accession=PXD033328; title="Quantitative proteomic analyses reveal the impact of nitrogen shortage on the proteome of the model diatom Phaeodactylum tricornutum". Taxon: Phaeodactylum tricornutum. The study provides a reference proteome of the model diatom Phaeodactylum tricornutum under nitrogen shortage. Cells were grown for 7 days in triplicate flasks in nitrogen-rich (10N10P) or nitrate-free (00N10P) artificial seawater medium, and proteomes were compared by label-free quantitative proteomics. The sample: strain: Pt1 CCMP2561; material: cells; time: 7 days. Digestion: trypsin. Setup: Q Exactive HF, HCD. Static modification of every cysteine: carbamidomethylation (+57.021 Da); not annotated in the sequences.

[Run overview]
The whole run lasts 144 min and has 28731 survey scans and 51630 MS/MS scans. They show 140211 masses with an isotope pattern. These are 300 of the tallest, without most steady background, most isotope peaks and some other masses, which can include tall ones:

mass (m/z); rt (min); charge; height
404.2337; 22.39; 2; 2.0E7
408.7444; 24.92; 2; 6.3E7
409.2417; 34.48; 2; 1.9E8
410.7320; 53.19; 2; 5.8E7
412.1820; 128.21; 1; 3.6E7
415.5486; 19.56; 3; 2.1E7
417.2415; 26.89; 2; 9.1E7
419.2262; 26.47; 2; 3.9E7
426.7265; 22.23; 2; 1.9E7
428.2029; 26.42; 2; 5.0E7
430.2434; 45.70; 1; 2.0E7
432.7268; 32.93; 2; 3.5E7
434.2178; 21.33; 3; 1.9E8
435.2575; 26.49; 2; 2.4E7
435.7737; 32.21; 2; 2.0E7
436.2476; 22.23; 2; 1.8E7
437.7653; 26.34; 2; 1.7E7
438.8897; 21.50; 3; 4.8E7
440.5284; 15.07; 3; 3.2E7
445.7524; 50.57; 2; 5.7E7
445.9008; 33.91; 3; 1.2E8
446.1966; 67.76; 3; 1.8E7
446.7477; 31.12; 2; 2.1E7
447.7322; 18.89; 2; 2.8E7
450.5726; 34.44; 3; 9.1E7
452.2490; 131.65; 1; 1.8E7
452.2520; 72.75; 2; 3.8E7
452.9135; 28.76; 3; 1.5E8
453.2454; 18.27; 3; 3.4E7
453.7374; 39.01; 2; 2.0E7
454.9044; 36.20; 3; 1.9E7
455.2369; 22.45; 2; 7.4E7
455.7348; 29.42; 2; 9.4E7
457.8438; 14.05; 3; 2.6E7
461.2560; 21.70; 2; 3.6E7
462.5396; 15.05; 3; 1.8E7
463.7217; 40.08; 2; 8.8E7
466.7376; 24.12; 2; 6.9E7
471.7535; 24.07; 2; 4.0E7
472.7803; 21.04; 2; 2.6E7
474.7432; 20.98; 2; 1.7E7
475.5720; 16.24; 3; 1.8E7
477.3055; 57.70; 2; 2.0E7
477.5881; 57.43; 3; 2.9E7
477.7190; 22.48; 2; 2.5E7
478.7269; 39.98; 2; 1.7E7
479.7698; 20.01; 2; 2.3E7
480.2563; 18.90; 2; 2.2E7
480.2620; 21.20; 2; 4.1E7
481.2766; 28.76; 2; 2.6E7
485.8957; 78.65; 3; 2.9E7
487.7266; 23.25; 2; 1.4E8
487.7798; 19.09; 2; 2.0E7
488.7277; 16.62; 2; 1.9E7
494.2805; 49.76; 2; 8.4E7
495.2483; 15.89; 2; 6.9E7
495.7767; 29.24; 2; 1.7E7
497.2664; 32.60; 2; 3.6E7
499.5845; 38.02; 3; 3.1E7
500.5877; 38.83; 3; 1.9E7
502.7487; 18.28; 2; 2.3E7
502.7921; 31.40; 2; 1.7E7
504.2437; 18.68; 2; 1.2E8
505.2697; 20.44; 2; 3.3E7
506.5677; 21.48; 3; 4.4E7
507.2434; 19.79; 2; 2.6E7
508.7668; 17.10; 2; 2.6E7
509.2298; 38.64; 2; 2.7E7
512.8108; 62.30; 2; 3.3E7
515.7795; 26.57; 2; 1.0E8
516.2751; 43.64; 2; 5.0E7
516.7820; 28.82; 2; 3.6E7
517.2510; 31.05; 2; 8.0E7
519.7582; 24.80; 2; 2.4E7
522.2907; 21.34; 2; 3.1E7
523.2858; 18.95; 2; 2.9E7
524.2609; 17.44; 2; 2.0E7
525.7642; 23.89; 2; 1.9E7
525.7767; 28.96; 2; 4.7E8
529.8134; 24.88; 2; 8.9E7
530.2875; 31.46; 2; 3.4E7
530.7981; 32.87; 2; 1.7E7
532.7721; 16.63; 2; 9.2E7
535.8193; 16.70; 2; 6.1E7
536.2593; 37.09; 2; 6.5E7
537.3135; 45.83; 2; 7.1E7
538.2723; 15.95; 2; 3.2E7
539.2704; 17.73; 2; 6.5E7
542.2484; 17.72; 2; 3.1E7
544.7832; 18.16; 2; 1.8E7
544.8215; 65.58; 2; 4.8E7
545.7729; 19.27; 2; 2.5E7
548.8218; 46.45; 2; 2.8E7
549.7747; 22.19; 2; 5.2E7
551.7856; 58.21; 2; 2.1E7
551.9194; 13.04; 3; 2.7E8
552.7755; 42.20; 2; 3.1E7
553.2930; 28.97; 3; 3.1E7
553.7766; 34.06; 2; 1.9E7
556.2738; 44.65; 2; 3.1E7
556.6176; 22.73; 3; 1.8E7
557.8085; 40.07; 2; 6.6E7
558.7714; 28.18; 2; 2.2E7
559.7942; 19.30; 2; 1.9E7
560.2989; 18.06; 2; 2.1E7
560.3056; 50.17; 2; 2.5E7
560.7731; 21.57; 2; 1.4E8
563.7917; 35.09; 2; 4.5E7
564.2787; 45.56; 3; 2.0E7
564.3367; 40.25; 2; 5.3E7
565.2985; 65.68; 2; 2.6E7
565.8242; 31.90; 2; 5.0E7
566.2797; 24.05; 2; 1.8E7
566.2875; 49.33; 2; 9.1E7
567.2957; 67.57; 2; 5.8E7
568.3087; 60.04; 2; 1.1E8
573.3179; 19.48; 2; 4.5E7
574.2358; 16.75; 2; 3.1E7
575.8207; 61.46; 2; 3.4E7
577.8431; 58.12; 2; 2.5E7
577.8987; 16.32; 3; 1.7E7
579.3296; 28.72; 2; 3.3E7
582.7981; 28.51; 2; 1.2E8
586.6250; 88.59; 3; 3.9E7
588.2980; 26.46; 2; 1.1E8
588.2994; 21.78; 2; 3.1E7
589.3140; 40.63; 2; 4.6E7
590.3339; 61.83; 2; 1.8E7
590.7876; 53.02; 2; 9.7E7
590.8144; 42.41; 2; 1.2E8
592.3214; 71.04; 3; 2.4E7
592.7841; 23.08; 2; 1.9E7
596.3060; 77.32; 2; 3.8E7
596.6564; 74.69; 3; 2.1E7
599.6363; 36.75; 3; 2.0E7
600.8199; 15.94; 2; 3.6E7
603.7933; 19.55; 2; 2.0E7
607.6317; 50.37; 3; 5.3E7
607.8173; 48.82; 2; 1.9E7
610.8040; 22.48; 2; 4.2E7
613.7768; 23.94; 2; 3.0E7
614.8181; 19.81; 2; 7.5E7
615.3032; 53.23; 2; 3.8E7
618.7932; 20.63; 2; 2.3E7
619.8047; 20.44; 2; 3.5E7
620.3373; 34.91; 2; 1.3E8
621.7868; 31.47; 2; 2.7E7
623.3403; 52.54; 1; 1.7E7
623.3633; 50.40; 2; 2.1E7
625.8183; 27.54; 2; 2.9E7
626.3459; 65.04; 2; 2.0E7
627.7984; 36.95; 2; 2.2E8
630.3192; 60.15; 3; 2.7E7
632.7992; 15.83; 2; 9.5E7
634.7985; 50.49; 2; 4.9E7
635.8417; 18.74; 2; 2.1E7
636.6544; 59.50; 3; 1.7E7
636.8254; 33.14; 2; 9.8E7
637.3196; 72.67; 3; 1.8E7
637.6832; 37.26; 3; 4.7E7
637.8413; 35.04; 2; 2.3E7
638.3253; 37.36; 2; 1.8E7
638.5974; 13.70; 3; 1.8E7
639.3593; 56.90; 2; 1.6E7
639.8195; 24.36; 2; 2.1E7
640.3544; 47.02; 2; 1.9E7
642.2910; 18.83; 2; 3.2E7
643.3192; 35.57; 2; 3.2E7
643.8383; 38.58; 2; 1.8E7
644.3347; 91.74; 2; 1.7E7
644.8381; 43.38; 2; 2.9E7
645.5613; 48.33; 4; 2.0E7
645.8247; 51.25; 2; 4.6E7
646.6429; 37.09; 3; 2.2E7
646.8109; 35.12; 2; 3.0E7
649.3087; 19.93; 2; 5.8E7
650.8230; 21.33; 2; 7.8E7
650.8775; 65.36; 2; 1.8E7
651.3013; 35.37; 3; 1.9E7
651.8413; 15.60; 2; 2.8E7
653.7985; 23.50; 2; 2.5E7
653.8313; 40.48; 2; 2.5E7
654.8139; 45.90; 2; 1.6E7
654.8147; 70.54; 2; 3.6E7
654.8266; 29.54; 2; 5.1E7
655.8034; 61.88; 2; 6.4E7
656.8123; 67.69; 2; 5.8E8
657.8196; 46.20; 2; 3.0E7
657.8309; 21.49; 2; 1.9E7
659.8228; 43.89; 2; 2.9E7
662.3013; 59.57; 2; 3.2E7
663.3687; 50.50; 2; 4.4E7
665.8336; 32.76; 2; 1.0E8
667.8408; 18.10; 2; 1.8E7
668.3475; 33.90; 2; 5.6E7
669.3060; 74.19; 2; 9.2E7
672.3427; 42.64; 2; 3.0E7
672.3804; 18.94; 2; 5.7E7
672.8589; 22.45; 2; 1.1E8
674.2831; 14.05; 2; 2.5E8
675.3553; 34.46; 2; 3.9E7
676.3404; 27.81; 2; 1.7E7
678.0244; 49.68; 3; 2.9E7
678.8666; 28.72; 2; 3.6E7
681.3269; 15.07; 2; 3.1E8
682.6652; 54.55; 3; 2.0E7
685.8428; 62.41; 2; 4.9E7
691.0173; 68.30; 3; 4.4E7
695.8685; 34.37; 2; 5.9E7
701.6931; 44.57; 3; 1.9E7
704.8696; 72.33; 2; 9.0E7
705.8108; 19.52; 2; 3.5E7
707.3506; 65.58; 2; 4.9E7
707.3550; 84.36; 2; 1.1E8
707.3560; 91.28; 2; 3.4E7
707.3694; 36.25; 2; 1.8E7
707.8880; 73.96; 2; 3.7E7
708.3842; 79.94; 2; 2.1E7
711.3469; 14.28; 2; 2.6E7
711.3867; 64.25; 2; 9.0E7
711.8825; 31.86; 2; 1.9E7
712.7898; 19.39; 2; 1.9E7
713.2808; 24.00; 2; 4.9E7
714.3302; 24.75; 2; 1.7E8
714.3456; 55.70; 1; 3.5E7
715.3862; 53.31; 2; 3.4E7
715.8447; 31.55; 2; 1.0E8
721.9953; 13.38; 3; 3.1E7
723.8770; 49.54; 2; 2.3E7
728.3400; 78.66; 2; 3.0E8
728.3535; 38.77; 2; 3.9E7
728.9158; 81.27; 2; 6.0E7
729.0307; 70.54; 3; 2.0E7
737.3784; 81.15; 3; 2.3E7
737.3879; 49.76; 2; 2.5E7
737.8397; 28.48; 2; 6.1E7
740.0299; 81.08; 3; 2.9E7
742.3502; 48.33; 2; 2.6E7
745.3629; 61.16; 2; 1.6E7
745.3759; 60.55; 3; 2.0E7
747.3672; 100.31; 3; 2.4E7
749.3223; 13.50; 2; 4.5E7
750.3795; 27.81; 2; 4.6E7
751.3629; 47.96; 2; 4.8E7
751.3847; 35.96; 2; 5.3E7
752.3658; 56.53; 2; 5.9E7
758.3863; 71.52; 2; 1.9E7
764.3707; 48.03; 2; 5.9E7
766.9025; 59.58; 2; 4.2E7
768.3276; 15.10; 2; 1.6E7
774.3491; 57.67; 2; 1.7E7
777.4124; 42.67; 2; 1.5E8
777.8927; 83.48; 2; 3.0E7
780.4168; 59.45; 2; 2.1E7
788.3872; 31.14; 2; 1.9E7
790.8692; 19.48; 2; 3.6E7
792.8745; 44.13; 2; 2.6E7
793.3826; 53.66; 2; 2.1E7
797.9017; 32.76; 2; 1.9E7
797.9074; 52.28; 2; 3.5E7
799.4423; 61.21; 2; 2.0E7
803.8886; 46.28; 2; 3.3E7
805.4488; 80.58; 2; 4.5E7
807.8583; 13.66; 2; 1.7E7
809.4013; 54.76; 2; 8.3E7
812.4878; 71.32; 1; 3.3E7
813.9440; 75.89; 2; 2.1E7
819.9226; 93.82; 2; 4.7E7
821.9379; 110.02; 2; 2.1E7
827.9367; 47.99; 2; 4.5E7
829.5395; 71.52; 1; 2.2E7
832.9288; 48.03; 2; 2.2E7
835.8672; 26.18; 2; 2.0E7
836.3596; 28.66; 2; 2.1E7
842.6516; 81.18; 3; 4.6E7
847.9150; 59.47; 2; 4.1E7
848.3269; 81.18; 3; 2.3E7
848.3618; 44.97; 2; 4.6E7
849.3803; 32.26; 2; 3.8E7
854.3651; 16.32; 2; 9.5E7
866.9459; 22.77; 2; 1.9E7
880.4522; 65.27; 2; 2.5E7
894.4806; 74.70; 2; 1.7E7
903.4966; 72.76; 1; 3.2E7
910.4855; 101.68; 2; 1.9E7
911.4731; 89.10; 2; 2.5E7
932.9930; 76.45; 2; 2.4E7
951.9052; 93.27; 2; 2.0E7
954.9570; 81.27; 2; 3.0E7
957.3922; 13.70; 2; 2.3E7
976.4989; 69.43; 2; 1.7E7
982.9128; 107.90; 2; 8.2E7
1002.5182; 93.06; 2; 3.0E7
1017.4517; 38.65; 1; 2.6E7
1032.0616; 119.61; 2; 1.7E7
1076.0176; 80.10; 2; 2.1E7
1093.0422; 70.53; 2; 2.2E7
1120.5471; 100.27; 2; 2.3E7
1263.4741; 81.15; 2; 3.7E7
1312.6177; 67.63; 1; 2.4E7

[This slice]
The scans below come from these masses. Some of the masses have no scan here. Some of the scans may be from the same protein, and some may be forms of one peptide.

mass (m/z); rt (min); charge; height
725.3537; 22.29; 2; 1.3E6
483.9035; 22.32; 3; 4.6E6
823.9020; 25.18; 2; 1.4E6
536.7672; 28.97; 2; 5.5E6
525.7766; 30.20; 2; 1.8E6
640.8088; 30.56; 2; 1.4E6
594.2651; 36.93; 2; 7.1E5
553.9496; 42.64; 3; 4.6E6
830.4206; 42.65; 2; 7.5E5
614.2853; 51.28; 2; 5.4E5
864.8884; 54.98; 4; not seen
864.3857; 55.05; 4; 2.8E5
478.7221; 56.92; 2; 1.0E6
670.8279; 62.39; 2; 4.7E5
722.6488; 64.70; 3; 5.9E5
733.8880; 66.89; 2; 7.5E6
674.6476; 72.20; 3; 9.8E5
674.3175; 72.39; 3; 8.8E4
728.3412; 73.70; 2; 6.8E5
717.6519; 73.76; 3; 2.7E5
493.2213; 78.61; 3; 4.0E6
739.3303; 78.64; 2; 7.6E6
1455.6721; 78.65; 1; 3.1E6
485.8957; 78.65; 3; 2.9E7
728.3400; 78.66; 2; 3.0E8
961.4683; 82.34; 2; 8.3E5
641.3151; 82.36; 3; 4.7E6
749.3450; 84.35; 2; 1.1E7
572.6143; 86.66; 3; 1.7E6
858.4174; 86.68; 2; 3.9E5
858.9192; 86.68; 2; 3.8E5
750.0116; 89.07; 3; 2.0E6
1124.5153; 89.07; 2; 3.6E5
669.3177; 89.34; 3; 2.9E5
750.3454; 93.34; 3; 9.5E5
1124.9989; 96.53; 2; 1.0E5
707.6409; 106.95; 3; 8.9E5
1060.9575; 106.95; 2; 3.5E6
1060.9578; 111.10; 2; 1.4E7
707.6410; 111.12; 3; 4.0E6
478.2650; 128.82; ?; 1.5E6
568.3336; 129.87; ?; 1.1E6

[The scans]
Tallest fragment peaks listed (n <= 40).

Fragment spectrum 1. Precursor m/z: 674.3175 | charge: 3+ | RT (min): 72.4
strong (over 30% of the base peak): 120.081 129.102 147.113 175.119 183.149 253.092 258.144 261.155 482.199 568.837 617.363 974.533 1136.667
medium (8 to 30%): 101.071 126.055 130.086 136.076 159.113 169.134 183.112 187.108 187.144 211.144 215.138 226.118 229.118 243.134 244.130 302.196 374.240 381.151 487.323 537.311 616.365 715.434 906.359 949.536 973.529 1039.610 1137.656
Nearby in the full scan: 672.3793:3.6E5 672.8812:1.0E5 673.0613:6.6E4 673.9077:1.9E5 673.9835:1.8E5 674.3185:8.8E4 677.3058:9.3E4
Annotated peaks:
m/z 147.113: y1 +K
m/z 261.155: y2 +N
m/z 374.240: y3 +L
m/z 487.323: y4 +L
m/z 616.365: y5 +E
m/z 715.434: y6 +V
m/z 949.536: y8 +SF
m/z 253.092: b2 +DH
m/z 381.151: b3 +Q
m/z 482.199: b4 +T
m/z 129.102: y1-H2O
m/z 130.086: y1-NH3
m/z 244.130: y2-NH3
m/z 906.359: b8-H2O
m/z 101.071: immonium Q
m/z 120.081: immonium F
m/z 617.363: y5 13C
Candidate peptides: {"DHQTPEDTM[Oxidation]SFVELLNK with an M+1 precursor": "99%"}

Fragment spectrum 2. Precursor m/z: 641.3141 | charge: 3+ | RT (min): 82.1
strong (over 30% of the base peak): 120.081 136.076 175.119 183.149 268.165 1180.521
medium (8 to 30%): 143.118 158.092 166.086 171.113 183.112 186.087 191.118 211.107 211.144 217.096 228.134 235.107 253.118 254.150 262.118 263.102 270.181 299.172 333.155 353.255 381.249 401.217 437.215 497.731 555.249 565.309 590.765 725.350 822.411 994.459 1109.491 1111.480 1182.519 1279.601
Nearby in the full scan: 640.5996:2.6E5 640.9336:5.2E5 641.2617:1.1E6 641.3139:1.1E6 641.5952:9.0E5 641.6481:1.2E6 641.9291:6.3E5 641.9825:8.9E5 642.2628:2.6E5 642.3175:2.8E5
Annotated peaks:
m/z 175.119: y1 +R
m/z 437.215: y3 +FD
m/z 565.309: y4 +K
m/z 822.411: y6 +QE
m/z 994.459: y8 +GD
m/z 497.731: y8^2
m/z 1109.491: y9 +D
m/z 555.249: y9^2
m/z 1180.521: y10 +A
m/z 590.765: y10^2
m/z 1279.601: y11 +V
m/z 725.350: y13^2 +GL
m/z 263.102: b2 +FD
m/z 158.092: y1-NH3
m/z 235.107: a2
m/z 143.118: internal-LG-CO
m/z 171.113: internal-LG
m/z 183.149: internal-PL-CO
m/z 211.144: internal-PL
m/z 268.165: internal-PLG
m/z 270.181: internal-GLV
m/z 381.249: internal-PLGL
m/z 120.081: immonium F
Candidate peptides: {"FDPLGLVADGDQEKFDR": "99%"}

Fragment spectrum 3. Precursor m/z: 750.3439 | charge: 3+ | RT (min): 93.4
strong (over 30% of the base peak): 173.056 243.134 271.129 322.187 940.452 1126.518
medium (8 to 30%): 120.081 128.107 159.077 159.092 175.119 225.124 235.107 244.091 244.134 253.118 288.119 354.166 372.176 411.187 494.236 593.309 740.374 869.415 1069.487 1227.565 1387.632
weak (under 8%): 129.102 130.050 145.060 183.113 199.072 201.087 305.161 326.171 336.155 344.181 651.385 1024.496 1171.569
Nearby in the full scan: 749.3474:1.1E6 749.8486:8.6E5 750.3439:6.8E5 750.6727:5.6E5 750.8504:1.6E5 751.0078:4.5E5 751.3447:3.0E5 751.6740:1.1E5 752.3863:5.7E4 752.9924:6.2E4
Annotated peaks:
m/z 651.385: y5
m/z 1024.496: y8 +DEE
m/z 1171.569: y9 +F
m/z 1387.632: y11 +DT
m/z 173.056: b2 +N[Deamidated]G
m/z 244.091: b3 +A
m/z 129.102: y1-H2O
m/z 145.060: a2
m/z 120.081: immonium F
m/z 159.092: immonium W
Candidate peptides: {"N[Deamidated]GAIDFGWDTFDEETQFKK": "85%", "other": "15%"}

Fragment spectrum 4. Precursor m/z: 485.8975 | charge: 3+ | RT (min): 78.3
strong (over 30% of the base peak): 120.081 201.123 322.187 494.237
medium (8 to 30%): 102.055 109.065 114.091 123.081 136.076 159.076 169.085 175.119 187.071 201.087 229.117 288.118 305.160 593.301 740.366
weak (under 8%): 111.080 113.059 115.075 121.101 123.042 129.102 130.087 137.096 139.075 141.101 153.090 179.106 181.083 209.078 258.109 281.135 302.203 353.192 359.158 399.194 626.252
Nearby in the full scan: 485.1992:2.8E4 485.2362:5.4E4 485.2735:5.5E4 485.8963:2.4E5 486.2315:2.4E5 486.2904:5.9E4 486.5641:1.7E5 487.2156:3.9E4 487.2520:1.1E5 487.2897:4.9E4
Annotated peaks:
m/z 175.119: y1 +R
m/z 322.187: y2 +F
m/z 494.237: y4 +GD
m/z 593.301: y5 +V
m/z 740.366: y6 +F
m/z 229.117: b2 +DL
m/z 305.160: y2-NH3
m/z 201.123: a2
m/z 159.076: internal-TG
m/z 187.071: internal-GE
m/z 201.087: internal-EA
m/z 258.109: internal-GEA
m/z 288.118: internal-TGE
m/z 359.158: internal-TGEA
m/z 102.055: immonium E
m/z 120.081: immonium F
Candidate peptides: {"DLTGEAEFVGDFR": "99%"}

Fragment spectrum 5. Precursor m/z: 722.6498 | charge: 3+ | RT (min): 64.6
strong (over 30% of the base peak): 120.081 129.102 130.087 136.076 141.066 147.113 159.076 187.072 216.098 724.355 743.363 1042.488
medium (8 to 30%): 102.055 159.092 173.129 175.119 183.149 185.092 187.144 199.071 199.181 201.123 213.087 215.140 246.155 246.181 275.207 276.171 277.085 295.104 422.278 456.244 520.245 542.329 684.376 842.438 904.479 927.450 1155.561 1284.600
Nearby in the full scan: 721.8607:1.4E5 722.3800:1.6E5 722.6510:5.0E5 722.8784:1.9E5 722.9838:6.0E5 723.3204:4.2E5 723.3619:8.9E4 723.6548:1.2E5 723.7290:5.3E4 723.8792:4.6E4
Annotated peaks:
m/z 147.113: y1 +K
m/z 275.207: y2 +K
m/z 422.278: y3 +F
m/z 684.376: y5 +FD
m/z 927.450: y7 +EN
m/z 1042.488: y8 +D
m/z 1155.561: y9 +I
m/z 1284.600: y10 +E
m/z 187.072: b2 +AD
m/z 129.102: y1-H2O
m/z 130.087: y1-NH3
m/z 159.076: a2
m/z 216.098: a3
m/z 276.171: internal-FK
m/z 277.085: internal-EM[Oxidation]
m/z 102.055: immonium E
m/z 120.081: immonium F
Candidate peptides: {"ADGNFTEM[Oxidation]EIDENFDFKK": "99%"}

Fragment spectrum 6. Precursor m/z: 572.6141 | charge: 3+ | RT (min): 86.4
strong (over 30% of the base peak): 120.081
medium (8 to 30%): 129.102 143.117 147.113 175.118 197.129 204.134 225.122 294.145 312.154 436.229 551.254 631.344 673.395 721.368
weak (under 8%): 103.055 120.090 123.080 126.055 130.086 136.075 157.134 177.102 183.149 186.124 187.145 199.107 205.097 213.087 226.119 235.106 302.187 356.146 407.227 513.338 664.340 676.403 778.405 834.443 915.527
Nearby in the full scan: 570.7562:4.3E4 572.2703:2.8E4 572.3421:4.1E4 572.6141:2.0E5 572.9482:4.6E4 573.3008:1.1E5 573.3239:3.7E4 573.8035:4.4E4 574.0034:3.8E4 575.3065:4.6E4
Annotated peaks:
m/z 147.113: y1 +K
m/z 204.134: y2 +G
m/z 631.344: y7
m/z 778.405: y8 +F
m/z 205.097: b2 +FG
m/z 129.102: y1-H2O
m/z 130.086: y1-NH3
m/z 186.124: y2-H2O
m/z 177.102: a2
m/z 120.081: immonium F
Candidate peptides: {"FGIDDFDKFGGEALGK": "90%"}

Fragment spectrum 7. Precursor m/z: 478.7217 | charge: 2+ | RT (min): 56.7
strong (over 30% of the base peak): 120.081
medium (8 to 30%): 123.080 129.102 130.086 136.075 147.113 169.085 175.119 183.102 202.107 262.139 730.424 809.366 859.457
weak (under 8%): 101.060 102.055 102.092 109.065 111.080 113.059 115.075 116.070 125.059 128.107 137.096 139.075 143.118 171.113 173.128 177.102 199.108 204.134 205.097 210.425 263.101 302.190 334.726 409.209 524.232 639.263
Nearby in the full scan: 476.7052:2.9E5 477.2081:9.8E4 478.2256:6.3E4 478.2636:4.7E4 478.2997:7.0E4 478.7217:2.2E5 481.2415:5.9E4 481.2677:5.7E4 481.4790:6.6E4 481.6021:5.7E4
Annotated peaks:
m/z 147.113: y1 +K
m/z 262.139: y2 +D
m/z 409.209: y3 +F
m/z 524.232: y4 +D
m/z 639.263: y5 +D
m/z 809.366: y7 +GI
m/z 205.097: b2 +FG
m/z 129.102: y1-H2O
m/z 130.086: y1-NH3
m/z 177.102: a2
m/z 143.118: internal-GI-CO
m/z 171.113: internal-GI
m/z 263.101: internal-DF
m/z 120.081: immonium F
Candidate peptides: {"FGIDDFDK": "99%"}

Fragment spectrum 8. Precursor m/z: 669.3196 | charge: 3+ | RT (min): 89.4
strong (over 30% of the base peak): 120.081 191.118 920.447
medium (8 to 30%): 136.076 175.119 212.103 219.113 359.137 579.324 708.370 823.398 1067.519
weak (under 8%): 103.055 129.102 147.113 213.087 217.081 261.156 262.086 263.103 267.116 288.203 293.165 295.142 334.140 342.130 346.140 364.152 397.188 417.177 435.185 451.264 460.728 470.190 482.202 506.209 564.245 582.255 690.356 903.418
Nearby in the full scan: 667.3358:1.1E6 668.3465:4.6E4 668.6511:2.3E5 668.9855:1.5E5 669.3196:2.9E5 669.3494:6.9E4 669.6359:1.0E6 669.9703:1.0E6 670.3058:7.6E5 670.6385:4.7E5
Annotated peaks:
m/z 147.113: y1 +K
m/z 261.156: y2 +N
m/z 482.202: b4
m/z 129.102: y1-H2O
m/z 346.140: b6-NH3^2
m/z 342.130: internal-PED
m/z 120.081: immonium F
Candidate peptides: {"DHQTPEDTMSFVELLNK with an M+2 precursor": "35%", "other": "65%"}

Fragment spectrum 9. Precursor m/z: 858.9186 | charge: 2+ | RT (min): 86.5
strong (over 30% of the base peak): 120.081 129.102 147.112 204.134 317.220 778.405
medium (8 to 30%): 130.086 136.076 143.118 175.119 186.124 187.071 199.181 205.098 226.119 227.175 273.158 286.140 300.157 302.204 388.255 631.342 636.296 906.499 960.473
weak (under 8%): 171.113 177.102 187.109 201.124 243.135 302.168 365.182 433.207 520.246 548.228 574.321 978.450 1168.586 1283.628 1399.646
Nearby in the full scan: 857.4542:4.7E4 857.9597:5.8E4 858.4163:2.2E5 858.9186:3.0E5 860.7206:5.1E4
Annotated peaks:
m/z 147.112: y1 +K
m/z 204.134: y2 +G
m/z 317.220: y3 +L
m/z 388.255: y4 +A
m/z 574.321: y6 +GE
m/z 631.342: y7 +G
m/z 778.405: y8 +F
m/z 906.499: y9 +K
m/z 1168.586: y11 +FD
m/z 1283.628: y12 +D
m/z 205.098: b2 +FG
m/z 433.207: b4 +ID
m/z 548.228: b5 +D
m/z 129.102: y1-H2O
m/z 130.086: y1-NH3
m/z 186.124: y2-H2O
m/z 187.109: y2-NH3
m/z 177.102: a2
m/z 143.118: internal-GI-CO
m/z 171.113: internal-GI
m/z 187.071: internal-GE
m/z 286.140: internal-GID
m/z 120.081: immonium F
Candidate peptides: {"FGIDDFDKFGGEALGK with an M+1 precursor": "99%"}

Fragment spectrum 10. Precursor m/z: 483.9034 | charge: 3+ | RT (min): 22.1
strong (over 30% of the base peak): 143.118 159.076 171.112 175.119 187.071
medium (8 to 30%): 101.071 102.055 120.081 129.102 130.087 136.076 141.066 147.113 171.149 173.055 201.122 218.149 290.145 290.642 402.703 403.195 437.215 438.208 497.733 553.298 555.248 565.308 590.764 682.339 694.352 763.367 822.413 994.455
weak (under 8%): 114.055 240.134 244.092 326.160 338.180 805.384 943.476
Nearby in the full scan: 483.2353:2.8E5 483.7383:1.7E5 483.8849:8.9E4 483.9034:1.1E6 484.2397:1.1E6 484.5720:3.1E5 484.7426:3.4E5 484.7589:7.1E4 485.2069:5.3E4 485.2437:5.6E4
Compared with scan 2, this peptide measures about 472.23 Da lighter. Recurring here: that scan's y1, y3, y4, y6, y8, y8^2, y9^2 and y10^2.
Annotated peaks:
m/z 175.119: y1 +R
m/z 290.145: y2 +D
m/z 437.215: y3 +F
m/z 565.308: y4 +K
m/z 694.352: y5 +E
m/z 822.413: y6 +Q
m/z 994.455: y8 +GD
m/z 497.733: y8^2
m/z 555.248: y9^2 +D
m/z 590.764: y10^2 +A
m/z 171.112: b2 +GL
m/z 805.384: y6-NH3
m/z 402.703: y6-H2O^2
m/z 403.195: y6-NH3^2
m/z 143.118: a2
m/z 159.076: internal-AD-CO
m/z 173.055: internal-DG
m/z 187.071: internal-AD
m/z 244.092: internal-DQ
m/z 101.071: immonium Q
m/z 102.055: immonium E
m/z 120.081: immonium F
Candidate peptides: {"GLVADGDQEKFDR": "99%"}

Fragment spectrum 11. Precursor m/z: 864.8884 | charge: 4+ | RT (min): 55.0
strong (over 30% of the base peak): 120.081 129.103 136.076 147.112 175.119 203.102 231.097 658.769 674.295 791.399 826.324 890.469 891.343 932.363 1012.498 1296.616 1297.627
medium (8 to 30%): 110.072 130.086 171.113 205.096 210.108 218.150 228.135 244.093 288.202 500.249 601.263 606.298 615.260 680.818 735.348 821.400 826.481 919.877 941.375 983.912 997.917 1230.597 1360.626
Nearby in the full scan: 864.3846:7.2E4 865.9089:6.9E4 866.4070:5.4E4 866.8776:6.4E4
Annotated peaks:
m/z 175.119: y1 +R
m/z 288.202: y2 +I
m/z 606.298: y5 +NGM[Oxidation]
m/z 735.348: y6 +E
m/z 1360.626: y11
m/z 680.818: y11^2
m/z 500.249: b4
m/z 601.263: b10^2
m/z 658.769: b11^2 +D
m/z 826.324: b14^2 +GYD
m/z 941.375: b16^2 +ET
m/z 997.917: b17^2 +L
m/z 932.363: b16-H2O^2
m/z 110.072: immonium H
m/z 136.076: immonium Y
Candidate peptides: {"IRDDDRGEEDDGYDETLVPIDYHENGM[Oxidation]IR with an M+3 precursor": "90%"}

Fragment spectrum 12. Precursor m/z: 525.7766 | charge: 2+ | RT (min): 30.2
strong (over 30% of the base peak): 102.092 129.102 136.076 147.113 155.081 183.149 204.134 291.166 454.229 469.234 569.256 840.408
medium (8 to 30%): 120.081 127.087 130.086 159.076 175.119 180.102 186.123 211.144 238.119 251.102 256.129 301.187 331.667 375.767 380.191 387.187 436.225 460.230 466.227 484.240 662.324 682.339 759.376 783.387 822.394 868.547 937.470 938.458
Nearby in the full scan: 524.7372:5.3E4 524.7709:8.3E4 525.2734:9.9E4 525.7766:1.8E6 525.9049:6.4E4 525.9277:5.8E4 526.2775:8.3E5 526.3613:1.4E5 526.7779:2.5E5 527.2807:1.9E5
Annotated peaks:
m/z 147.113: y1 +K
m/z 204.134: y2 +G
m/z 291.166: y3 +S
m/z 454.229: y4 +Y
m/z 569.256: y5 +D
m/z 682.339: y6 +I
m/z 783.387: y7 +T
m/z 840.408: y8 +G
m/z 937.470: y9 +P
m/z 469.234: y9^2
m/z 211.144: b2 +LP
m/z 129.102: y1-H2O
m/z 130.086: y1-NH3
m/z 186.123: y2-H2O
m/z 822.394: y8-H2O
m/z 460.230: y9-H2O^2
m/z 183.149: a2
m/z 127.087: internal-PG-CO
m/z 155.081: internal-PG
m/z 159.076: internal-GT
m/z 238.119: internal-PGT-H2O
m/z 251.102: internal-YS
m/z 256.129: internal-PGT
m/z 387.187: internal-GTID
m/z 484.240: internal-PGTID
m/z 136.076: immonium Y
Candidate peptides: {"LPGTIDYSGK": "99%"}

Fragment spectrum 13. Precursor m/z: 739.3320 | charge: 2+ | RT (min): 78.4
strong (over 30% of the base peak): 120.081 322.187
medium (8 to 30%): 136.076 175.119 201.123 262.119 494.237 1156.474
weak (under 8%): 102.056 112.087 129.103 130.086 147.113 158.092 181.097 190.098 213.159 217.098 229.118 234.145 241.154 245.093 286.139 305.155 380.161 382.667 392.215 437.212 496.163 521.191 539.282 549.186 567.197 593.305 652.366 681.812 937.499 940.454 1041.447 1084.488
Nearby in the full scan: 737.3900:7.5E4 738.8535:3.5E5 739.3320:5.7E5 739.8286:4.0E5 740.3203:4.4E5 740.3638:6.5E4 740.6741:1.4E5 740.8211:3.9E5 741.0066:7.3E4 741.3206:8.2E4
Compared with scan 4, the neutral mass is about 21.98 Da heavier. Recurring here: scan 4's b2, y1, y2, y4 and y5.
Annotated peaks:
m/z 175.119: y1 +R
m/z 322.187: y2 +F
m/z 437.212: y3 +D
m/z 494.237: y4 +G
m/z 593.305: y5 +V
m/z 940.454: y8 +AEF
m/z 681.812: y12^2
m/z 229.118: b2 +DL
m/z 1041.447: b10
m/z 1156.474: b11 +D
m/z 158.092: y1-NH3
m/z 305.155: y2-NH3
m/z 201.123: a2
m/z 102.056: immonium E
m/z 112.087: immonium R-NH3
m/z 120.081: immonium F
Candidate peptides: {"DLTGEAEFVGDFR with a sodium ion in place of a proton (+21.982 Da) (unlocalised)": "90%"}

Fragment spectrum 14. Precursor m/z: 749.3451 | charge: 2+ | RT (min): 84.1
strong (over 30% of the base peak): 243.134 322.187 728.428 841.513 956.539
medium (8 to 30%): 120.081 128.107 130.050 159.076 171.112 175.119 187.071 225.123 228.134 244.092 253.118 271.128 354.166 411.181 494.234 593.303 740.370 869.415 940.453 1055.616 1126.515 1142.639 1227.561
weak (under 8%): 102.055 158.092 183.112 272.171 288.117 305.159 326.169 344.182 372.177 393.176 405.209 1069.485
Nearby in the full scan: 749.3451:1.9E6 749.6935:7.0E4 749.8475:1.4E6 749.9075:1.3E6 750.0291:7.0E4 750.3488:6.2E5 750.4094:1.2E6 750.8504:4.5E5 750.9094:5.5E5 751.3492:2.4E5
Compared with scan 4, the neutral mass is about 42.00 Da heavier. Shared peaks include scan 4's y1, y2, y4, y5 and y6. Shifted by that mass: that scan's b2 to 271.128.
Annotated peaks:
m/z 175.119: y1 +R
m/z 322.187: y2 +F
m/z 494.234: y4 +GD
m/z 593.303: y5 +V
m/z 740.370: y6 +F
m/z 869.415: y7 +E
m/z 940.453: y8 +A
m/z 1069.485: y9 +E
m/z 1126.515: y10 +G
m/z 1227.561: y11 +T
m/z 271.128: b2 +[Acetyl]-DL
m/z 372.177: b3 +T
m/z 158.092: y1-NH3
m/z 305.159: y2-NH3
m/z 253.118: b2-H2O
m/z 354.166: b3-H2O
m/z 130.050: a1
m/z 243.134: a2
m/z 344.182: a3
m/z 159.076: internal-TG
m/z 187.071: internal-GE
m/z 288.117: internal-TGE
m/z 102.055: immonium E
m/z 120.081: immonium F
Candidate peptides: {"[Acetyl]-DLTGEAEFVGDFR": "80%", "other": "20%"}

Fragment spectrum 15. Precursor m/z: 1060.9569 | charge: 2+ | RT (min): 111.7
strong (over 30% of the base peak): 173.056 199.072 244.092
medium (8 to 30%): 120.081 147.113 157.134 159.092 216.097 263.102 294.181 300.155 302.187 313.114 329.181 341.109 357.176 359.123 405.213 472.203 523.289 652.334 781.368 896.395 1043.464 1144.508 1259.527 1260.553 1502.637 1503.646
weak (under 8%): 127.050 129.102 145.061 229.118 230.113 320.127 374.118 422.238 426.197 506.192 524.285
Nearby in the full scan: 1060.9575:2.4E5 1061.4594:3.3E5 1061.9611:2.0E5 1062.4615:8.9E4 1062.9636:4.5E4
Relative to scan 3, the neutral mass is about 128.11 Da lighter. Shared peaks include scan 3's b2 and b3. Shifted by that mass: that scan's y8 to 896.395 (y7 here), y9 to 1043.464 (y8 here), y11 to 1259.527 (y10 here).
Annotated peaks:
m/z 147.113: y1 +K
m/z 294.181: y2 +F
m/z 422.238: y3 +Q
m/z 523.289: y4 +T
m/z 652.334: y5 +E
m/z 781.368: y6 +E
m/z 896.395: y7 +D
m/z 1043.464: y8 +F
m/z 1144.508: y9 +T
m/z 1259.527: y10 +D
m/z 1502.637: y12 +GW
m/z 173.056: b2 +N[Deamidated]G
m/z 244.092: b3 +A
m/z 357.176: b4 +I
m/z 472.203: b5 +D
m/z 129.102: y1-H2O
m/z 405.213: y3-NH3
m/z 145.061: a2
m/z 216.097: a3
m/z 329.181: a4
m/z 229.118: internal-ID
m/z 230.113: internal-TQ
m/z 263.102: internal-DF
m/z 300.155: internal-AID
m/z 374.118: internal-DEE
m/z 120.081: immonium F
m/z 159.092: immonium W
m/z 1503.646: y12 13C
Candidate peptides: {"N[Deamidated]GAIDFGWDTFDEETQFK": "98%"}

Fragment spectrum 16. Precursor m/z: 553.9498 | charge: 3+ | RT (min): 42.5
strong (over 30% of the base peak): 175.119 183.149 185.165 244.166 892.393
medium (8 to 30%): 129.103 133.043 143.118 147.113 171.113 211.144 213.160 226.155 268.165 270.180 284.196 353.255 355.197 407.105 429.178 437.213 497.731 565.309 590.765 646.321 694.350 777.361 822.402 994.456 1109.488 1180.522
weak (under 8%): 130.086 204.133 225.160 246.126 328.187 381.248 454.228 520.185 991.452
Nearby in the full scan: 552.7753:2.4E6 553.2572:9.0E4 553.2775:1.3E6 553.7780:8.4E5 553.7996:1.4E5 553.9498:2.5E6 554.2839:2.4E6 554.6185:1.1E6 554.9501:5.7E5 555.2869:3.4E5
Compared with scan 10, this peptide measures about 210.14 Da heavier. Recurring here: scan 10's y1, y3, y4, y5, y6, y8, y8^2 and y10^2. Shifted by that mass: that scan's b2 to 381.248 (b4 here).
Annotated peaks:
m/z 175.119: y1 +R
m/z 437.213: y3 +FD
m/z 565.309: y4 +K
m/z 694.350: y5 +E
m/z 822.402: y6 +Q
m/z 994.456: y8 +GD
m/z 497.731: y8^2
m/z 1109.488: y9 +D
m/z 1180.522: y10 +A
m/z 590.765: y10^2
m/z 211.144: b2 +PL
m/z 268.165: b3 +G
m/z 381.248: b4 +L
m/z 183.149: a2
m/z 353.255: a4
m/z 270.180: internal-GLV
m/z 284.196: internal-LGL
Candidate peptides: {"PLGLVADGDQEKFDR": "99%"}

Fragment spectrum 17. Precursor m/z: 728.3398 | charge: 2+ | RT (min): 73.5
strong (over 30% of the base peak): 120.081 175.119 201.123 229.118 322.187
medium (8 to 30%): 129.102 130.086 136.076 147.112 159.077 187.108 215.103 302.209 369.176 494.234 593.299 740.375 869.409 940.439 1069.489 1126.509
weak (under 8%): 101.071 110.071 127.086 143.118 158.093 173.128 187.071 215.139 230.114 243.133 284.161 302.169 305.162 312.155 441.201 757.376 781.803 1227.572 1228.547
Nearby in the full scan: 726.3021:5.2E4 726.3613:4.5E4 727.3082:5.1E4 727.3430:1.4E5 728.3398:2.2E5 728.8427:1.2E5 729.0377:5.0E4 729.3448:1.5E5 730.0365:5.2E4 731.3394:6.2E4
Same neutral mass as scan 4, in a different charge state, but 5 min earlier. The peaks in common include scan 4's b2, y1, y2, y4, y5 and y6.
Annotated peaks:
m/z 175.119: y1 +R
m/z 322.187: y2 +F
m/z 494.234: y4 +GD
m/z 593.299: y5 +V
m/z 740.375: y6 +F
m/z 869.409: y7 +E
m/z 940.439: y8 +A
m/z 1069.489: y9 +E
m/z 1126.509: y10 +G
m/z 1227.572: y11 +T
m/z 229.118: b2 +DL
m/z 158.093: y1-NH3
m/z 305.162: y2-NH3
m/z 312.155: b3-H2O
m/z 369.176: b4-H2O
m/z 201.123: a2
m/z 302.169: a3
m/z 159.077: internal-TG
m/z 187.071: internal-GE
m/z 215.139: internal-LT
m/z 120.081: immonium F
Candidate peptides: {"DLTGEAEFVGDFR": "99%"}

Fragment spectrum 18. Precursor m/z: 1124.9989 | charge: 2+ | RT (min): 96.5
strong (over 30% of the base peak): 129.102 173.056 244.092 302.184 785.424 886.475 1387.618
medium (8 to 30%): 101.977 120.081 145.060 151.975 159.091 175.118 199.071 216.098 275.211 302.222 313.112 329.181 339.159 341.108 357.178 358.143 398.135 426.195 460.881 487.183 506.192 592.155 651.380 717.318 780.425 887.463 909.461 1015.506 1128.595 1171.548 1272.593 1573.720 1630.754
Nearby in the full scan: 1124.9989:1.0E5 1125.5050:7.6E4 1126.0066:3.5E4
The same neutral mass as scan 3, at another charge, but 3 min later. Recurring here: scan 3's b2, b3, y5, y9 and y11.
Annotated peaks:
m/z 275.211: y2 +KK
m/z 651.380: y5 +TQF
m/z 780.425: y6 +E
m/z 909.461: y7 +E
m/z 1171.548: y9 +FD
m/z 1272.593: y10 +T
m/z 1387.618: y11 +D
m/z 1573.720: y12 +W
m/z 1630.754: y13 +G
m/z 173.056: b2 +N[Deamidated]G
m/z 244.092: b3 +A
m/z 357.178: b4 +I
m/z 129.102: y1-H2O
m/z 145.060: a2
m/z 216.098: a3
m/z 329.181: a4
m/z 120.081: immonium F
m/z 159.091: immonium W
Candidate peptides: {"N[Deamidated]GAIDFGWDTFDEETQFKK": "95%"}

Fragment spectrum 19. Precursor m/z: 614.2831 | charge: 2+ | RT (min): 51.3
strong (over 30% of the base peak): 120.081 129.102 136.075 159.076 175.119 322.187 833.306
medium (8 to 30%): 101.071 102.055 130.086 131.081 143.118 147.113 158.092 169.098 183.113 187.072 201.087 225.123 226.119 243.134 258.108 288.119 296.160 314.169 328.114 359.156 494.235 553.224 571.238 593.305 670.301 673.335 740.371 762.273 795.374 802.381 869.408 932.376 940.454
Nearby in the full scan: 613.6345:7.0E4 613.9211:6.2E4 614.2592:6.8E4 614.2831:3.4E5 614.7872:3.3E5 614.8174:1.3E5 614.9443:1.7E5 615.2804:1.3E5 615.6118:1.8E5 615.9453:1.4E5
Relative to scan 17, this peptide measures about 228.11 Da lighter. Shared peaks include that scan's y1, y2, y4, y5, y6, y7 and y8.
Annotated peaks:
m/z 175.119: y1 +R
m/z 322.187: y2 +F
m/z 494.235: y4 +GD
m/z 593.305: y5 +V
m/z 740.371: y6 +F
m/z 869.408: y7 +E
m/z 940.454: y8 +A
m/z 159.076: b2 +TG
m/z 288.119: b3 +E
m/z 359.156: b4 +A
m/z 158.092: y1-NH3
m/z 131.081: a2
m/z 187.072: internal-GE
m/z 201.087: internal-EA
m/z 258.108: internal-GEA
m/z 102.055: immonium E
m/z 120.081: immonium F
Candidate peptides: {"TGEAEFVGDFR": "99%"}

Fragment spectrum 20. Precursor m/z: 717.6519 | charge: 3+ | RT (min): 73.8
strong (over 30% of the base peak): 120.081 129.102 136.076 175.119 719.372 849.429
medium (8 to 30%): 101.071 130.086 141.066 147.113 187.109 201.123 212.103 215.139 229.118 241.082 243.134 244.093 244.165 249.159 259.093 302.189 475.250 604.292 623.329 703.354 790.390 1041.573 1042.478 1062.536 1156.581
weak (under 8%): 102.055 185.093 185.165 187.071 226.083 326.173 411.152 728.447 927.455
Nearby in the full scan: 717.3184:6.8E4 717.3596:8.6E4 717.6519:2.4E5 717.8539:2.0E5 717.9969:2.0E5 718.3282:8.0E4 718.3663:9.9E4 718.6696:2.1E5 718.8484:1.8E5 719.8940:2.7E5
Annotated peaks:
m/z 147.113: y1 +K
m/z 927.455: y7
m/z 1042.478: y8 +D
m/z 187.071: b2 +AD
m/z 244.093: b3 +G
m/z 129.102: y1-H2O
m/z 130.086: y1-NH3
m/z 226.083: b3-H2O
m/z 102.055: immonium E
m/z 120.081: immonium F
Candidate peptides: {"ADGNFTEMEIDENFDFKK with an M+1 precursor": "90%"}

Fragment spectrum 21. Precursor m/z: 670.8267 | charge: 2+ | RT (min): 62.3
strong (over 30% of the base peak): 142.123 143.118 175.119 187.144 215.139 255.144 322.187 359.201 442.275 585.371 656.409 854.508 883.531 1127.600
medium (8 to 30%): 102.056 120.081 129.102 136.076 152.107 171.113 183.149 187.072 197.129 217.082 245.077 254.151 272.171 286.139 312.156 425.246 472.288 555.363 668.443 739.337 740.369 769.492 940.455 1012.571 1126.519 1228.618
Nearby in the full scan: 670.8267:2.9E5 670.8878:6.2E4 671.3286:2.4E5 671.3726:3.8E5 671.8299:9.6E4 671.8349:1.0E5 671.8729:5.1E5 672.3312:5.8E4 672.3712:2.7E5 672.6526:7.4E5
Compared with scan 19, the neutral mass is about 113.09 Da heavier. Recurring here: that scan's y1, y2, y6 and y8.
Annotated peaks:
m/z 175.119: y1 +R
m/z 322.187: y2 +F
m/z 740.369: y6
m/z 940.455: y8 +AE
m/z 1126.519: y10 +GE
m/z 215.139: b2 +LT
m/z 197.129: b2-H2O
m/z 254.151: b3-H2O
m/z 187.144: a2
m/z 102.056: immonium E
m/z 120.081: immonium F
Candidate peptides: {"LTGEAEFVGDFR": "85%", "other": "15%"}

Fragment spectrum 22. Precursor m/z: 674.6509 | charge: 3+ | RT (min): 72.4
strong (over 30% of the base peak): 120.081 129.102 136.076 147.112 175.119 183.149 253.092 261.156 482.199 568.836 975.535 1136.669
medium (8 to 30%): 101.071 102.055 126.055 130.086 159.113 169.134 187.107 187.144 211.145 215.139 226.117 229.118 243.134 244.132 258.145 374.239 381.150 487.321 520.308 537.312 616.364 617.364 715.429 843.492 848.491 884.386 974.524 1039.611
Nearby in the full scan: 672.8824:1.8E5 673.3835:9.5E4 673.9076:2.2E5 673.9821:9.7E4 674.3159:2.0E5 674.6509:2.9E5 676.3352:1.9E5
Annotated peaks:
m/z 147.112: y1 +K
m/z 261.156: y2 +N
m/z 374.239: y3 +L
m/z 487.321: y4 +L
m/z 616.364: y5 +E
m/z 715.429: y6 +V
m/z 253.092: b2 +DH
m/z 381.150: b3 +Q
m/z 482.199: b4 +T
m/z 129.102: y1-H2O
m/z 130.086: y1-NH3
m/z 101.071: immonium Q
m/z 102.055: immonium E
m/z 120.081: immonium F
m/z 617.364: y5 13C
Candidate peptides: {"DHQTPEDTM[Oxidation]SFVELLNK with an M+2 precursor": "99%"}

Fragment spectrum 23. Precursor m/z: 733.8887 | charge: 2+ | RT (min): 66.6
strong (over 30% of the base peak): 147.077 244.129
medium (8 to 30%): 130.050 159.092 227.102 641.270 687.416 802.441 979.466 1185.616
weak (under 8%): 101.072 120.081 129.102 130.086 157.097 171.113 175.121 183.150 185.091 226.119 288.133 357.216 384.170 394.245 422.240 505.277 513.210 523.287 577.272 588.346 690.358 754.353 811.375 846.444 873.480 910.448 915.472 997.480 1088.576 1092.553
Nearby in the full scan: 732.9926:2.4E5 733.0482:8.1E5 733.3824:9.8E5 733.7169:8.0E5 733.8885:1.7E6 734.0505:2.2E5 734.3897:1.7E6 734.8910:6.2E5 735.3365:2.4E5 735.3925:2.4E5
Annotated peaks:
m/z 147.077: y1 +Q
m/z 244.129: y2 +P
m/z 357.216: y3 +L
m/z 384.170: b3 +M[Oxidation]VH
m/z 513.210: b4 +E
m/z 641.270: b5 +Q
m/z 754.353: b6 +L
m/z 811.375: b7 +G
m/z 910.448: b8 +V
m/z 997.480: b9 +S
m/z 130.050: y1-NH3
m/z 226.119: y2-H2O
m/z 227.102: y2-NH3
m/z 577.272: b5-CH4SO
m/z 690.358: b6-CH4SO
m/z 846.444: b8-CH4SO
m/z 979.466: b9-H2O
m/z 1092.553: b10-H2O
m/z 129.102: internal-GV-CO
m/z 157.097: internal-GV
m/z 171.113: internal-LG
m/z 101.072: immonium Q
Candidate peptides: {"M[Oxidation]VHEQLGVSLLPQ": "99%"}

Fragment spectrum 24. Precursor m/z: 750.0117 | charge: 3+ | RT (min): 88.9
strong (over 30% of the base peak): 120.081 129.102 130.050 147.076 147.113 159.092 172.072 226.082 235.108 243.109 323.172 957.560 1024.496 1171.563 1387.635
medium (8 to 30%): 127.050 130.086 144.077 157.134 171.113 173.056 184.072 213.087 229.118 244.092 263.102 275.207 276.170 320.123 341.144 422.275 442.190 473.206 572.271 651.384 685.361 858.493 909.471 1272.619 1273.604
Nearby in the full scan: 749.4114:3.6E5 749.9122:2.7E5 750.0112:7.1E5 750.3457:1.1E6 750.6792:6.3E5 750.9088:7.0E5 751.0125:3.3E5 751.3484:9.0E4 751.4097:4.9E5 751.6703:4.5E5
Against scan 18, the neutral mass is about 0.97 Da lighter. The peaks in common include scan 18's y2, y5, y7, y9, y10 and y11.
Annotated peaks:
m/z 147.113: y1 +K
m/z 275.207: y2 +K
m/z 422.275: y3 +F
m/z 651.384: y5 +TQ
m/z 909.471: y7 +EE
m/z 1024.496: y8 +D
m/z 1171.563: y9 +F
m/z 1272.619: y10 +T
m/z 1387.635: y11 +D
m/z 172.072: b2 +NG
m/z 243.109: b3 +A
m/z 129.102: y1-H2O
m/z 130.086: y1-NH3
m/z 226.082: b3-NH3
m/z 144.077: a2
m/z 229.118: internal-ID
m/z 235.108: internal-DF-CO
m/z 263.102: internal-DF
m/z 276.170: internal-FK
m/z 320.123: internal-DFG
m/z 120.081: immonium F
m/z 159.092: immonium W
Candidate peptides: {"NGAIDFGWDTFDEETQFKK": "99%"}

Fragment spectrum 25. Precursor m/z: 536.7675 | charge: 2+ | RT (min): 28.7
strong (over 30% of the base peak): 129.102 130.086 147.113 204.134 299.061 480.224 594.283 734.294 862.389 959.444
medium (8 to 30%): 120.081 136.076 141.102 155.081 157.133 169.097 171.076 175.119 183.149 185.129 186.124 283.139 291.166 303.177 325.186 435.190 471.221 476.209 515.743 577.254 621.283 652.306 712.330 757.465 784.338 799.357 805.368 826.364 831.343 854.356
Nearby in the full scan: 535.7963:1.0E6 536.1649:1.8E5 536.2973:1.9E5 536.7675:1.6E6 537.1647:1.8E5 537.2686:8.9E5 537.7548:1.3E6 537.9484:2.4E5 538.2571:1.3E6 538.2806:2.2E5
Relative to scan 12, the neutral mass is about 21.98 Da heavier. Recurring here: that scan's y1, y2 and y3. Shifted by that mass, divided by the ion's charge: that scan's y7 to 805.368, y8 to 862.389, y9 to 959.444, y9^2 to 480.224.
Annotated peaks:
m/z 147.113: y1 +K
m/z 204.134: y2 +G
m/z 291.166: y3 +S
m/z 805.368: y7
m/z 862.389: y8 +G
m/z 959.444: y9 +P
m/z 480.224: y9^2
m/z 129.102: y1-H2O
m/z 130.086: y1-NH3
m/z 186.124: y2-H2O
m/z 471.221: y9-H2O^2
m/z 183.149: a2
m/z 155.081: internal-PG
m/z 136.076: immonium Y
Candidate peptides: {"LPGTIDYSGK plus a sodium ion in place of a proton (+21.982 Da), site not determined": "90%"}

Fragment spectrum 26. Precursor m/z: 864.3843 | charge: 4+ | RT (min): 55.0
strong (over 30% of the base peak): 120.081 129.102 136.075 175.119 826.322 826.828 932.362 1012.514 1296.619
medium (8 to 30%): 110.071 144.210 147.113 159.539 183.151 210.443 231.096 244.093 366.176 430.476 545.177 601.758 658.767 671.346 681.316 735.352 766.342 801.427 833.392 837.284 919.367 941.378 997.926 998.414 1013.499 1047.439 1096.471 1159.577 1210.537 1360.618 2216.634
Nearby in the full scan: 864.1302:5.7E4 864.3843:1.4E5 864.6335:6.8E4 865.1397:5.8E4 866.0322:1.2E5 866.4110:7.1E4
Annotated peaks:
m/z 175.119: y1 +R
m/z 735.352: y6
m/z 1360.618: y11
m/z 658.767: b11^2
m/z 826.322: b14^2 +GYD
m/z 941.378: b16^2 +ET
m/z 997.926: b17^2 +L
m/z 1047.439: b18^2 +V
m/z 671.346: y6-CH4SO
m/z 932.362: b16-H2O^2
m/z 110.071: immonium H
m/z 136.075: immonium Y
m/z 826.828: b14^2 13C
Candidate peptides: {"IRDDDRGEEDDGYDETLVPIDYHENGM[Oxidation]IR with an M+1 precursor": "90%"}

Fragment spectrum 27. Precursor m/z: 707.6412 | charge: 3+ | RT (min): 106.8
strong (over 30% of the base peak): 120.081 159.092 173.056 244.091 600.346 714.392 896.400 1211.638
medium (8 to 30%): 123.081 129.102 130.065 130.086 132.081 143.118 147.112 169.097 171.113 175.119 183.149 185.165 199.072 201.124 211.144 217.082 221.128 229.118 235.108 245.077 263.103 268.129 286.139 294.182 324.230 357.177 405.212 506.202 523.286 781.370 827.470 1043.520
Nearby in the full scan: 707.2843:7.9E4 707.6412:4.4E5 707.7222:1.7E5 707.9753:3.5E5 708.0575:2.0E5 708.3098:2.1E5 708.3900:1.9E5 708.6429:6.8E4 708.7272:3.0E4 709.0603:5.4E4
Same neutral mass as scan 15, in a different charge state, but 5 min earlier. Shared peaks include that scan's b2, b3, b4, y1, y2, y4, y6 and y7.
Annotated peaks:
m/z 147.112: y1 +K
m/z 294.182: y2 +F
m/z 523.286: y4 +TQ
m/z 781.370: y6 +EE
m/z 896.400: y7 +D
m/z 173.056: b2 +N[Deamidated]G
m/z 244.091: b3 +A
m/z 357.177: b4 +I
m/z 129.102: y1-H2O
m/z 130.086: y1-NH3
m/z 405.212: y3-NH3
m/z 199.072: internal-DT-H2O
m/z 201.124: internal-ID-CO
m/z 217.082: internal-DT
m/z 229.118: internal-ID
m/z 235.108: internal-DF-CO
m/z 245.077: internal-DE
m/z 263.103: internal-DF
m/z 506.202: internal-DFGW
m/z 120.081: immonium F
m/z 159.092: immonium W
Candidate peptides: {"N[Deamidated]GAIDFGWDTFDEETQFK": "90%"}

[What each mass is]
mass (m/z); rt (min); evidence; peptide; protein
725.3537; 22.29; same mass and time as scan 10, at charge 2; GLVADGDQEKFDR; FCPC (or a close relative)
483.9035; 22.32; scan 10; GLVADGDQEKFDR; FCPC (or a close relative)
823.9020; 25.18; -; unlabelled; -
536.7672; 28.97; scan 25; LPGTIDYSGK, carrying a sodium ion in place of a proton (+21.982 Da) at an undetermined site; FCPC (or a close relative)
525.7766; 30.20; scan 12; LPGTIDYSGK; FCPC (or a close relative)
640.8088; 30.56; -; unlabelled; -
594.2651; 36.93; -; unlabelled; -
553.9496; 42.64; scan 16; PLGLVADGDQEKFDR; FCPC (or a close relative)
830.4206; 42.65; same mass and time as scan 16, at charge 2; PLGLVADGDQEKFDR; FCPC (or a close relative)
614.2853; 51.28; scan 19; TGEAEFVGDFR; FCPC (or a close relative)
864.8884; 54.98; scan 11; IRDDDRGEEDDGYDETLVPIDYHENGM[Oxidation]IR with an M+3 precursor; MCA-IIIc
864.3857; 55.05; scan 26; IRDDDRGEEDDGYDETLVPIDYHENGM[Oxidation]IR with an M+1 precursor; MCA-IIIc
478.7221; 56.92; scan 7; FGIDDFDK; MCA-IIIc
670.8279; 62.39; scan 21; LTGEAEFVGDFR; FCPC (or a close relative)
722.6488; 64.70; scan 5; ADGNFTEM[Oxidation]EIDENFDFKK; MCA-IIIc
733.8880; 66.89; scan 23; M[Oxidation]VHEQLGVSLLPQ; FCPC (or a close relative)
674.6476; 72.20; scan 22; DHQTPEDTM[Oxidation]SFVELLNK with an M+2 precursor; MCA-IIIc
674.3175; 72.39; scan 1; DHQTPEDTM[Oxidation]SFVELLNK with an M+1 precursor; MCA-IIIc
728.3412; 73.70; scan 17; DLTGEAEFVGDFR; FCPC (or a close relative)
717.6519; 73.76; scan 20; ADGNFTEMEIDENFDFKK with an M+1 precursor; MCA-IIIc
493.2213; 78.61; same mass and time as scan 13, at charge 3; DLTGEAEFVGDFR plus a sodium ion in place of a proton (+21.982 Da), site not determined; FCPC (or a close relative)
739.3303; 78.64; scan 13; DLTGEAEFVGDFR + a sodium ion in place of a proton (+21.982 Da) (site open); FCPC (or a close relative)
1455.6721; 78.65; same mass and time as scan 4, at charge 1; DLTGEAEFVGDFR; FCPC (or a close relative)
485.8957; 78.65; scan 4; DLTGEAEFVGDFR; FCPC (or a close relative)
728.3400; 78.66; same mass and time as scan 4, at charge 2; DLTGEAEFVGDFR; FCPC (or a close relative)
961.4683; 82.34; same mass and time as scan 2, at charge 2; FDPLGLVADGDQEKFDR; FCPC (or a close relative)
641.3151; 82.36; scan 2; FDPLGLVADGDQEKFDR; FCPC (or a close relative)
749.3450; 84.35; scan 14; [Acetyl]-DLTGEAEFVGDFR (uncertain); FCPC (or a close relative), if the peptide is right
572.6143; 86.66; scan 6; FGIDDFDKFGGEALGK; MCA-IIIc
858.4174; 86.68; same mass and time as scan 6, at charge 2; FGIDDFDKFGGEALGK; MCA-IIIc
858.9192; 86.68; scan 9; FGIDDFDKFGGEALGK with an M+1 precursor; MCA-IIIc
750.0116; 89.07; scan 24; NGAIDFGWDTFDEETQFKK; FCPC (or a close relative)
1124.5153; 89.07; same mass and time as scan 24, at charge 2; NGAIDFGWDTFDEETQFKK; FCPC (or a close relative)
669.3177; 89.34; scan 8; DHQTPEDTMSFVELLNK with an M+2 precursor (only a guess); MCA-IIIc, if the peptide is right
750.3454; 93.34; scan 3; N[Deamidated]GAIDFGWDTFDEETQFKK; FCPC (or a close relative)
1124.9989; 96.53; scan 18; N[Deamidated]GAIDFGWDTFDEETQFKK; FCPC (or a close relative)
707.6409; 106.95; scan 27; N[Deamidated]GAIDFGWDTFDEETQFK; FCPC (or a close relative)
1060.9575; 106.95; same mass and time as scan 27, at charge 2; N[Deamidated]GAIDFGWDTFDEETQFK; FCPC (or a close relative)
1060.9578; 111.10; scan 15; N[Deamidated]GAIDFGWDTFDEETQFK; FCPC (or a close relative)
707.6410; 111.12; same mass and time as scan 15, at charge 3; N[Deamidated]GAIDFGWDTFDEETQFK; FCPC (or a close relative)
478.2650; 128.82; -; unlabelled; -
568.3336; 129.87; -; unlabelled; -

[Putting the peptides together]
- Scans 1, 5, 6, 7, 9, 11, 20, 22 and 26: 5 peptides of Metacaspase III c (MCA-IIIc, B7G6D3). These scans cover residues 69-85, 211-239, 278-295 and 300-315 of its 337 residues. Scan 8 may belong here too.
- Scans 2, 3, 4, 10, 12, 13, 15, 16, 17, 18, 19, 21, 23, 24, 25 and 27: 10 peptides of Fucoxanthin-chlorophyll a-c binding protein C, chloroplastic (FCPC, Q08586). These scans cover residues 46-62, 90-99, 135-166 and 185-197 of its 197 residues. Each could also come from a close relative. Scan 14 may belong here too.